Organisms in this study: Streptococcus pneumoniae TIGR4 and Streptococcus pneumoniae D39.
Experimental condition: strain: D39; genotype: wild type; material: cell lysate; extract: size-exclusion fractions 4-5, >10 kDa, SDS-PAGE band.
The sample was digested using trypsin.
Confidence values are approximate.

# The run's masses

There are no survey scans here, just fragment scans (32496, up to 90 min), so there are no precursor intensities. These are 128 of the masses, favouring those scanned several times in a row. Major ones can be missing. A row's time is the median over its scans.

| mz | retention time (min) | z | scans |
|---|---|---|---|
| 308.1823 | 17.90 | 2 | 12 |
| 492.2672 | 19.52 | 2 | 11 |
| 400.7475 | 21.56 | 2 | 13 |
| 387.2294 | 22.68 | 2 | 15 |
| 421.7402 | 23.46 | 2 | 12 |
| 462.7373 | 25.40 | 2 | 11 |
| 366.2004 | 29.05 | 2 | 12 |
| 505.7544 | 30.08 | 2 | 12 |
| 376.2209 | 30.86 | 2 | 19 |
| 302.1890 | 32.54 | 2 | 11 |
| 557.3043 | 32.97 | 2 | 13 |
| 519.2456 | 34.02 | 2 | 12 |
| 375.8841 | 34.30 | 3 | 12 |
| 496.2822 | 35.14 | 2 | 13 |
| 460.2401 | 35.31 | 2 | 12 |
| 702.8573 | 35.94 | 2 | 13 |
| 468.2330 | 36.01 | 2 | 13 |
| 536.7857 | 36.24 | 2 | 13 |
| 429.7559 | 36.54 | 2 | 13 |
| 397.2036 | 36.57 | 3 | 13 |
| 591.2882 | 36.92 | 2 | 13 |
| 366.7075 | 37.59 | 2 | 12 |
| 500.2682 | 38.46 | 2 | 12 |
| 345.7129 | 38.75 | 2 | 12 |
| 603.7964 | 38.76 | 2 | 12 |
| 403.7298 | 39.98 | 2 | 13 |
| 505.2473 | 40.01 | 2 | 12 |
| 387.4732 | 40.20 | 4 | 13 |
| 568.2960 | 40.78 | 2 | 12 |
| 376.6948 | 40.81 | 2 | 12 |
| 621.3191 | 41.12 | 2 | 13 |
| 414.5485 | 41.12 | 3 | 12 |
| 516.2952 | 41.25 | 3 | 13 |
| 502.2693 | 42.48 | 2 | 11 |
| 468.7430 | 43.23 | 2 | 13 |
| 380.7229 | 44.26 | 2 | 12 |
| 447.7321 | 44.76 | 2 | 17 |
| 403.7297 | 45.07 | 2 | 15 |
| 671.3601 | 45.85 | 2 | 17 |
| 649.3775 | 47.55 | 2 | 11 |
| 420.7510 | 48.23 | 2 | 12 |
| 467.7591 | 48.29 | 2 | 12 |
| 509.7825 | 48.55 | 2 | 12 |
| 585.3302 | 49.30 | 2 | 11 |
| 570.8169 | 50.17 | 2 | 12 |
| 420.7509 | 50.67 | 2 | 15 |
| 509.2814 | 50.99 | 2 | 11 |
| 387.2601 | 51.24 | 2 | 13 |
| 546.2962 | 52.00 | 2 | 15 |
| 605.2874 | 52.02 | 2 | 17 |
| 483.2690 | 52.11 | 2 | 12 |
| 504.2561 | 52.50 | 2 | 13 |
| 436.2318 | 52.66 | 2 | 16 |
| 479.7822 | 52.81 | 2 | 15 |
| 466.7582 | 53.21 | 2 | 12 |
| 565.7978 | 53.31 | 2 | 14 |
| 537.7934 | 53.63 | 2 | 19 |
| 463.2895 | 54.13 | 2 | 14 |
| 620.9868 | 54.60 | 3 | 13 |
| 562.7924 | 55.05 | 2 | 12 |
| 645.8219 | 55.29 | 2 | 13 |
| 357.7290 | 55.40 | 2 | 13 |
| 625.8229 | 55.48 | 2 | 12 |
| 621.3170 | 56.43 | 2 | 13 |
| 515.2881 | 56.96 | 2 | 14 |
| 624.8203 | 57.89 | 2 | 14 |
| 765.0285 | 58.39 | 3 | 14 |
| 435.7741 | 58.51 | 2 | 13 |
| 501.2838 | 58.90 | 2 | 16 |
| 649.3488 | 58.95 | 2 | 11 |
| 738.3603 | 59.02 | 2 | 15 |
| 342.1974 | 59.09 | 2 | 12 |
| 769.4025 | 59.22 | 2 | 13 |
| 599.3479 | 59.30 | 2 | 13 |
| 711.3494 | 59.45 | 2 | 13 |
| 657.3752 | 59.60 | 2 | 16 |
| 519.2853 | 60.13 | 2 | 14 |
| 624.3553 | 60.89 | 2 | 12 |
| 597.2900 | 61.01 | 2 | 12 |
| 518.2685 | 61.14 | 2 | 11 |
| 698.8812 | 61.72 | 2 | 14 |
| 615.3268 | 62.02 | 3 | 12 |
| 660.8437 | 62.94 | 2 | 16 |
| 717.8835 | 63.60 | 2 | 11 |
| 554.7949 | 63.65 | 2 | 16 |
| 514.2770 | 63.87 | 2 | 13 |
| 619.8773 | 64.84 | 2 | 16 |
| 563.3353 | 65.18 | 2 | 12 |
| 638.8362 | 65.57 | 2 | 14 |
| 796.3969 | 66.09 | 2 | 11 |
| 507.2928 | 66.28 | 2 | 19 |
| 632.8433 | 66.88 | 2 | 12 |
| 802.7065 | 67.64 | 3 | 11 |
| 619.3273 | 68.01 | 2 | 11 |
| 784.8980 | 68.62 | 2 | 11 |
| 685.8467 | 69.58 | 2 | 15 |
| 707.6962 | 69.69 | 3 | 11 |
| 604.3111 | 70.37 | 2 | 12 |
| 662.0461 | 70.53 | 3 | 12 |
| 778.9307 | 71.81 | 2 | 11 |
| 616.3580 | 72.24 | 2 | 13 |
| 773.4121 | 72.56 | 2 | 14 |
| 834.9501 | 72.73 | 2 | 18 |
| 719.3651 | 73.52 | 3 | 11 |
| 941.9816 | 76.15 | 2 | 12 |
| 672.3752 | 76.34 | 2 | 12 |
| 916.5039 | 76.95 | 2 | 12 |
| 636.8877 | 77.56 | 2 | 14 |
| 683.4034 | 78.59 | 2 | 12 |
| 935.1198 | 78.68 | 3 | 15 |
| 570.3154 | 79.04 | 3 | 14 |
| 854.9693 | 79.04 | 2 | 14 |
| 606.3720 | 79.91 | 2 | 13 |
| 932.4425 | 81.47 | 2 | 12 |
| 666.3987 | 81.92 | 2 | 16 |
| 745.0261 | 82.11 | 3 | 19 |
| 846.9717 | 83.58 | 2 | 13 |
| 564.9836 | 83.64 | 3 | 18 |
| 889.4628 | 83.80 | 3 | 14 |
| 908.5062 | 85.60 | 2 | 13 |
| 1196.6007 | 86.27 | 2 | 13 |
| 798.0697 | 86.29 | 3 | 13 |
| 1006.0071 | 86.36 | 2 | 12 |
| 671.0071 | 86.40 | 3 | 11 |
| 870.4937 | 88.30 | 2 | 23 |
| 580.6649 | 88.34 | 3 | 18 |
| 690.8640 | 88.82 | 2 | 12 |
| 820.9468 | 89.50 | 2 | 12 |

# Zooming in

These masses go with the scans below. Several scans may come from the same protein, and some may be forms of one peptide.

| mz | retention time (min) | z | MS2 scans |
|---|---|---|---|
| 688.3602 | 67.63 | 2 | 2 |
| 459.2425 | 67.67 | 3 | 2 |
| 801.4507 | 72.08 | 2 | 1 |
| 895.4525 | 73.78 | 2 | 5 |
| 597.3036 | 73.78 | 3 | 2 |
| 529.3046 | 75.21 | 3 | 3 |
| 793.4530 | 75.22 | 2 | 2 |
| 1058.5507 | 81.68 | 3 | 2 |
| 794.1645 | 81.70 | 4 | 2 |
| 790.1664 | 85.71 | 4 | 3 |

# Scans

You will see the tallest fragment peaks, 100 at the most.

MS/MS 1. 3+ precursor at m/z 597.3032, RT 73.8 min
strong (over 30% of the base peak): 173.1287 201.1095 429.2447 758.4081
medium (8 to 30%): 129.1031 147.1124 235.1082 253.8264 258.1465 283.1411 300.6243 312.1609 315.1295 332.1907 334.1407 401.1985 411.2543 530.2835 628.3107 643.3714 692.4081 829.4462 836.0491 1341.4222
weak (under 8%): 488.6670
Best match: TVAENLADFADLTPGQK (99%)
Labelled peaks: 147.1124 = y_1 +K; 332.1907 = y_3 +GQ; 429.2447 = y_4 +P; 530.2835 = y_5 +T; 643.3714 = y_6 +L; 758.4081 = y_7 +D; 829.4462 = y_8 +A; 401.1985 = b_4; 129.1031 = y_1-H2O; 258.1465 = y_2-NH3; 173.1287 = a_2; 283.1411 = internal-PGQ; 315.1295 = internal-AEN; 334.1407 = internal-ADF

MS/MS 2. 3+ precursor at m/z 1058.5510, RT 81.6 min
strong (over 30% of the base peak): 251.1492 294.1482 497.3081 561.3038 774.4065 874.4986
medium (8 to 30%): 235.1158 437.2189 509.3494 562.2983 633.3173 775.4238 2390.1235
Best match: VPHLADLKPSGQYVFQDLYEVGGVPAVM(+15.99)K (60%)
Labelled peaks: 294.1482 = y_2 +M(+15.99)K; 561.3038 = y_5 +PAV; 774.4065 = y_8 +GGV; 874.4986 = b_8; 497.3081 = y_5-CH4SO; 251.1492 = internal-HL

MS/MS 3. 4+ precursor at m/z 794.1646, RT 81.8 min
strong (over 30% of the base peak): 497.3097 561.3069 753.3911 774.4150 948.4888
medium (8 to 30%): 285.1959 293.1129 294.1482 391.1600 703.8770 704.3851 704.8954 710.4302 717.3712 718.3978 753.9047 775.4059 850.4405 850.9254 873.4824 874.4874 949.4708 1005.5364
Best match: VPHLADLKPSGQYVFQDLYEVGGVPAVM(+15.99)K (60%)
Labelled peaks: 294.1482 = y_2 +M(+15.99)K; 561.3069 = y_5 +PAV; 774.4150 = y_8 +GGV; 873.4824 = y_9 +V; 703.8770 = b_13 2+; 948.4888 = b_17 2+; 497.3097 = y_5-CH4SO; 293.1129 = internal-YE; 391.1600 = internal-FQD; 704.3851 = b_13 2+ M+1

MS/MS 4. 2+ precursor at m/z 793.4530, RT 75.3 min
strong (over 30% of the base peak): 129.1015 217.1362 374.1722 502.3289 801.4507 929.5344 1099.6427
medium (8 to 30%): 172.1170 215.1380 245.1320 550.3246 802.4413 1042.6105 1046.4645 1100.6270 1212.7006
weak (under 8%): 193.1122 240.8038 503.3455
Best match: MLELGLKPSDILTR (99%)
Labelled peaks: 502.3289 = y_4; 801.4507 = y_7 +PSD; 929.5344 = y_8 +K; 1042.6105 = y_9 +L; 1099.6427 = y_10 +G; 550.3246 = y_10 2+; 1212.7006 = y_11 +L; 245.1320 = b_2 +ML; 374.1722 = b_3 +E; 217.1362 = a_2; 215.1380 = internal-LT

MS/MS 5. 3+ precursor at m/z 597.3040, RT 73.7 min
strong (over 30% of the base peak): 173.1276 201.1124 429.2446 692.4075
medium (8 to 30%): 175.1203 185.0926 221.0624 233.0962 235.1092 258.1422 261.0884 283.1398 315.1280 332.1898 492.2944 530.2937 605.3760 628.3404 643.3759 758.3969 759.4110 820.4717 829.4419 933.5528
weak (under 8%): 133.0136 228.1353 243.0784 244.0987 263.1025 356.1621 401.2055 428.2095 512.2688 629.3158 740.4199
Same precursor as scan 1 and at about the same time. Recurring here: that scan's b_4, y_3, y_4, y_5, y_6, y_7 and y_8.
Best match: TVAENLADFADLTPGQK (99%)
Labelled peaks: 332.1898 = y_3 +GQK; 429.2446 = y_4 +P; 530.2937 = y_5 +T; 643.3759 = y_6 +L; 758.3969 = y_7 +D; 829.4419 = y_8 +A; 401.2055 = b_4; 628.3404 = b_6 +NL; 258.1422 = y_2-NH3; 629.3158 = y_12-H2O 2+; 173.1276 = a_2; 228.1353 = internal-NL; 235.1092 = internal-DF-CO; 263.1025 = internal-DF; 283.1398 = internal-PGQ; 315.1280 = internal-AEN
Looks chimeric with: EMIQSIFAVR/2 at m/z 597.32, with 175.1203 = y_1; 261.0884 = b_2; 492.2944 = y_4; 605.3760 = y_5; 692.4075 = y_6; 820.4717 = y_7; 933.5528 = y_8

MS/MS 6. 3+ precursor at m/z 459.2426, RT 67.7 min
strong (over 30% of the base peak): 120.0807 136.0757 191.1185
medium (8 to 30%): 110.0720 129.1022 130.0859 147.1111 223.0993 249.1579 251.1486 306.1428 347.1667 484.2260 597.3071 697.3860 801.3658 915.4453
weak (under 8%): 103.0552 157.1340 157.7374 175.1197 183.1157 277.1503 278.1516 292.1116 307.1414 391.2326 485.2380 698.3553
Best match: YLLANGFLHGDR (99%)
Labelled peaks: 175.1197 = y_1 +R; 347.1667 = y_3 +GD; 484.2260 = y_4 +H; 597.3071 = y_5 +L; 915.4453 = y_8 +NGF; 277.1503 = b_2 +YL; 485.2380 = y_9-NH3 2+; 249.1579 = a_2; 251.1486 = internal-LH; 110.0720 = H immonium; 120.0807 = F immonium; 136.0757 = Y immonium

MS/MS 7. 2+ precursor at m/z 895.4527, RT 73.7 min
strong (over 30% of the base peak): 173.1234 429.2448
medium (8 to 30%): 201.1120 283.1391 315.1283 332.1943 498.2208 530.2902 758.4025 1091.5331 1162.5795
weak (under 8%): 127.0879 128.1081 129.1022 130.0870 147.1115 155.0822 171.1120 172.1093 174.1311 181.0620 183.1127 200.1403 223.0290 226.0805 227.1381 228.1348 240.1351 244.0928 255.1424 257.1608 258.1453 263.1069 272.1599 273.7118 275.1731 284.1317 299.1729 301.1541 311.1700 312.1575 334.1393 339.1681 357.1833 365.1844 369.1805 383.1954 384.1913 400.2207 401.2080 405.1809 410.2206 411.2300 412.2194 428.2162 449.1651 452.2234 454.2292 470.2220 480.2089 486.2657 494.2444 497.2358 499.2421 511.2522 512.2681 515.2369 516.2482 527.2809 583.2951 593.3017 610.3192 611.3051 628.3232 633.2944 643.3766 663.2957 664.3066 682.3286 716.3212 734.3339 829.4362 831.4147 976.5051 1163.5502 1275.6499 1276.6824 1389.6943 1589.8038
The same neutral mass as scan 5, in a different charge state and at about the same time. The peaks in common include that scan's b_4, y_3, y_4, y_5, y_6, y_7 and y_8.
Best match: TVAENLADFADLTPGQK (99%)
Labelled peaks: 147.1115 = y_1 +K; 275.1731 = y_2 +Q; 332.1943 = y_3 +G; 429.2448 = y_4 +P; 530.2902 = y_5 +T; 643.3766 = y_6 +L; 758.4025 = y_7 +D; 829.4362 = y_8 +A; 976.5051 = y_9 +F; 1091.5331 = y_10 +D; 1162.5795 = y_11 +A; 1275.6499 = y_12 +L; 1389.6943 = y_13 +N; 1589.8038 = y_15 +AE; 272.1599 = b_3 +TVA; 401.2080 = b_4 +E; 515.2369 = b_5 +N; 628.3232 = b_6 +L; 129.1022 = y_1-H2O; 130.0870 = y_1-NH3; 257.1608 = y_2-H2O; 258.1453 = y_2-NH3; 412.2194 = y_4-NH3; 183.1127 = b_2-H2O; 383.1954 = b_4-H2O; 497.2358 = b_5-H2O; 498.2208 = b_5-NH3; 610.3192 = b_6-H2O; 611.3051 = b_6-NH3; 682.3286 = b_7-NH3; 127.0879 = internal-PG-CO; 155.0822 = internal-PG; 171.1120 = internal-VA; 200.1403 = internal-NL-CO; 226.0805 = internal-EN-H2O; 228.1348 = internal-NL; 244.0928 = internal-EN; 283.1391 = internal-PGQ; 299.1729 = internal-NLA; 315.1283 = internal-AEN; 334.1393 = internal-ADF; 428.2162 = internal-AENL; 449.1651 = internal-DFAD

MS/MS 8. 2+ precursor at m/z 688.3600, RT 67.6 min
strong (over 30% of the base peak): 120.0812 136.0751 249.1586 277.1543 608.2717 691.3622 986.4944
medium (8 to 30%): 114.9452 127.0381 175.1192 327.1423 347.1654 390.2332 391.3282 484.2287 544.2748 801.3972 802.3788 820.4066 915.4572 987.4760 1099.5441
Same neutral mass as scan 6, in a different charge state and at about the same time. The peaks in common include scan 6's b_2, y_1, y_3, y_4 and y_8.
Best match: YLLANGFLHGDR (99%)
Labelled peaks: 175.1192 = y_1 +R; 347.1654 = y_3 +GD; 484.2287 = y_4 +H; 801.3972 = y_7 +GFL; 915.4572 = y_8 +N; 986.4944 = y_9 +A; 1099.5441 = y_10 +L; 277.1543 = b_2 +YL; 390.2332 = b_3 +L; 249.1586 = a_2; 120.0812 = F immonium; 136.0751 = Y immonium

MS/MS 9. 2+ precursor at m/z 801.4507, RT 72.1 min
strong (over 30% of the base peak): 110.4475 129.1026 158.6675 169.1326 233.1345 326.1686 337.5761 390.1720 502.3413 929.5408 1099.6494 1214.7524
Against scan 4, this peptide measures about 16.00 Da heavier. The peaks in common include scan 4's y_4, y_8 and y_10. Moved by the same mass: scan 4's b_3 to 390.1720.
Best match: M(+15.99)LELGLKPSDILTR (90%)
Labelled peaks: 502.3413 = y_4; 929.5408 = y_8; 1099.6494 = y_10 +GL; 390.1720 = b_3 +M(+15.99)LE; 326.1686 = b_3-CH4SO; 233.1345 = a_2

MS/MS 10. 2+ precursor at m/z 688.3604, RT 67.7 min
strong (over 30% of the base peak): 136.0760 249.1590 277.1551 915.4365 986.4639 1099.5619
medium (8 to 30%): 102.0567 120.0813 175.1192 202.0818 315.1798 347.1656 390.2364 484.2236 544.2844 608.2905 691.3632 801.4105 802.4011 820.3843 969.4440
The same neutral mass as scan 6, at another charge and at about the same time. Recurring here: that scan's b_2, y_1, y_3, y_4 and y_8.
Best match: YLLANGFLHGDR (99%)
Labelled peaks: 175.1192 = y_1 +R; 347.1656 = y_3 +GD; 484.2236 = y_4 +H; 801.4105 = y_7 +GFL; 915.4365 = y_8 +N; 986.4639 = y_9 +A; 1099.5619 = y_10 +L; 277.1551 = b_2 +YL; 390.2364 = b_3 +L; 969.4440 = y_9-NH3; 249.1590 = a_2; 120.0813 = F immonium; 136.0760 = Y immonium

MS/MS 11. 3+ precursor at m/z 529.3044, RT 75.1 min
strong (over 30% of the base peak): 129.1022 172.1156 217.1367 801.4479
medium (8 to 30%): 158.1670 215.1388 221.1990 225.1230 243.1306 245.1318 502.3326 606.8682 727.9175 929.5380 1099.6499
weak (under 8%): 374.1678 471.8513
The same neutral mass as scan 4, at another charge and at about the same time. Shared peaks include scan 4's b_2, b_3, y_4, y_7, y_8 and y_10.
Best match: MLELGLKPSDILTR (90%)
Labelled peaks: 502.3326 = y_4; 801.4479 = y_7 +PSD; 929.5380 = y_8 +K; 1099.6499 = y_10 +GL; 606.8682 = y_11 2+ +L; 245.1318 = b_2 +ML; 374.1678 = b_3 +E; 217.1367 = a_2; 215.1388 = internal-LT

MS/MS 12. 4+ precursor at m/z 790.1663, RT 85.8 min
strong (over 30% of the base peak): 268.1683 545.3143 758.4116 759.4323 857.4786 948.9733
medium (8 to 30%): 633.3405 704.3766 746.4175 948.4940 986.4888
Best match: VPHLADLKPSGQYVFQDLYEVGGVPAVMK (60%)
Labelled peaks: 545.3143 = y_5; 758.4116 = y_8 +GGV; 857.4786 = y_9 +V; 633.3405 = b_6; 746.4175 = b_7 +L; 948.4940 = b_17 2+; 948.9733 = y_17-H2O 2+; 268.1683 = internal-VPA

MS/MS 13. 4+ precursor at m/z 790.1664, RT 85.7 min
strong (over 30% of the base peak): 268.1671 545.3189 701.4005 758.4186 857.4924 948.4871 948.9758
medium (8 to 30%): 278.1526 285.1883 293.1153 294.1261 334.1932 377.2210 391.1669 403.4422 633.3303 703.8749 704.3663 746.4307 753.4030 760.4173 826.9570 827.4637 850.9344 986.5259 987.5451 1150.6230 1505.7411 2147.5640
Best match: VPHLADLKPSGQYVFQDLYEVGGVPAVMK (99%)
Labelled peaks: 278.1526 = y_2 +MK; 377.2210 = y_3 +V; 545.3189 = y_5 +PA; 701.4005 = y_7 +GV; 758.4186 = y_8 +G; 857.4924 = y_9 +V; 986.5259 = y_10 +E; 1505.7411 = y_14; 334.1932 = b_3 +VPH; 633.3303 = b_6 +LAD; 746.4307 = b_7 +L; 703.8749 = b_13 2+; 753.4030 = b_14 2+ +V; 826.9570 = b_15 2+ +F; 948.4871 = b_17 2+ +QD; 948.9758 = y_17-H2O 2+; 268.1671 = internal-VPA; 293.1153 = internal-YE; 827.4637 = b_15 2+ M+1

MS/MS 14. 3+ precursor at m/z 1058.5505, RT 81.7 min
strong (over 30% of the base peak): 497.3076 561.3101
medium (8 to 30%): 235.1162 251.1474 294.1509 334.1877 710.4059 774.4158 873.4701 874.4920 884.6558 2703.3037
Compared with scan 13, this peptide measures about 15.99 Da heavier. Recurring here: that scan's b_3. Shifted by that mass: scan 13's y_2 to 294.1509, y_5 to 561.3101, y_8 to 774.4158, y_9 to 873.4701.
Best match: VPHLADLKPSGQYVFQDLYEVGGVPAVM(+15.99)K (60%)
Labelled peaks: 294.1509 = y_2 +M(+15.99)K; 561.3101 = y_5 +PAV; 774.4158 = y_8 +GGV; 873.4701 = y_9 +V; 334.1877 = b_3 +VPH; 497.3076 = y_5-CH4SO

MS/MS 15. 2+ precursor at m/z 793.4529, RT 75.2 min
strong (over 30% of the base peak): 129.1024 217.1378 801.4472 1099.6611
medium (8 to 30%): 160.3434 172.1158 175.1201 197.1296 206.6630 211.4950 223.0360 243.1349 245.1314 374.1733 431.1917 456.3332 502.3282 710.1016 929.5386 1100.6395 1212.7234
Same neutral mass as scan 11, in a different charge state and at about the same time. Shared peaks include scan 11's b_2, b_3, y_4, y_7, y_8 and y_10.
Best match: MLELGLKPSDILTR (99%)
Labelled peaks: 175.1201 = y_1 +R; 502.3282 = y_4 +ILT; 801.4472 = y_7 +PSD; 929.5386 = y_8 +K; 1099.6611 = y_10 +GL; 1212.7234 = y_11 +L; 245.1314 = b_2 +ML; 374.1733 = b_3 +E; 217.1378 = a_2; 243.1349 = internal-LE

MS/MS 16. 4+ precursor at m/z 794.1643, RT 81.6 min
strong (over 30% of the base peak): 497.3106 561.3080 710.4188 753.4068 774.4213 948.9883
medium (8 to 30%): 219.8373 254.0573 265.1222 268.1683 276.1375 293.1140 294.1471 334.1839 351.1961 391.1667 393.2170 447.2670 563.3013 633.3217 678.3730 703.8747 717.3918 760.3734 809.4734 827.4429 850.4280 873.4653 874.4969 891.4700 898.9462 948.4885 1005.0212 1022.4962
Relative to scan 13, this peptide measures about 15.99 Da heavier. The peaks in common include scan 13's b_3, b_13 2+, b_14 2+ and b_17 2+. Shifted by that mass: that scan's y_2 to 294.1471, y_3 to 393.2170, y_5 to 561.3080, y_7 to 717.3918, y_8 to 774.4213.
Best match: VPHLADLKPSGQYVFQDLYEVGGVPAVM(+15.99)K (90%)
Labelled peaks: 294.1471 = y_2 +M(+15.99)K; 393.2170 = y_3 +V; 561.3080 = y_5 +PA; 717.3918 = y_7 +GV; 774.4213 = y_8 +G; 334.1839 = b_3 +VPH; 447.2670 = b_4 +L; 703.8747 = b_13 2+; 753.4068 = b_14 2+ +V; 948.4885 = b_17 2+ +FQD; 1005.0212 = b_18 2+ +L; 276.1375 = y_2-H2O; 497.3106 = y_5-CH4SO; 710.4188 = y_8-CH4SO; 293.1140 = internal-YE; 948.9883 = b_17 2+ M+1

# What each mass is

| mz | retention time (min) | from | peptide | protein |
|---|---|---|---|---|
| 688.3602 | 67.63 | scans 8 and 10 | YLLANGFLHGDR | ilvD |
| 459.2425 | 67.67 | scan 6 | YLLANGFLHGDR | ilvD |
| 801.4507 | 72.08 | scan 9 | M(+15.99)LELGLKPSDILTR | ilvD |
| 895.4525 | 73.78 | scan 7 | TVAENLADFADLTPGQK | ilvD |
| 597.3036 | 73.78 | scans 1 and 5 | TVAENLADFADLTPGQK | ilvD |
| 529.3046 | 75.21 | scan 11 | MLELGLKPSDILTR | ilvD |
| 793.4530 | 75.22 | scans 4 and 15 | MLELGLKPSDILTR | ilvD |
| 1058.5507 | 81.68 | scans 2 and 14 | VPHLADLKPSGQYVFQDLYEVGGVPAVM(+15.99)K (uncertain) | ilvD, if the peptide is right |
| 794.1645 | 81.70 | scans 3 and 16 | VPHLADLKPSGQYVFQDLYEVGGVPAVM(+15.99)K | ilvD |
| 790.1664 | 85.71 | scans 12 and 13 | VPHLADLKPSGQYVFQDLYEVGGVPAVMK | ilvD |

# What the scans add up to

- Scans 1, 4, 5, 6, 7, 8, 9, 10, 11, 13, 15 and 16: 4 peptides of Dihydroxy-acid dehydratase (ilvD, Q04I44). These scans cover residues 244-257, 303-343 and 350-366 of its 567 residues. Scans 2, 3, 12 and 14 may belong here too.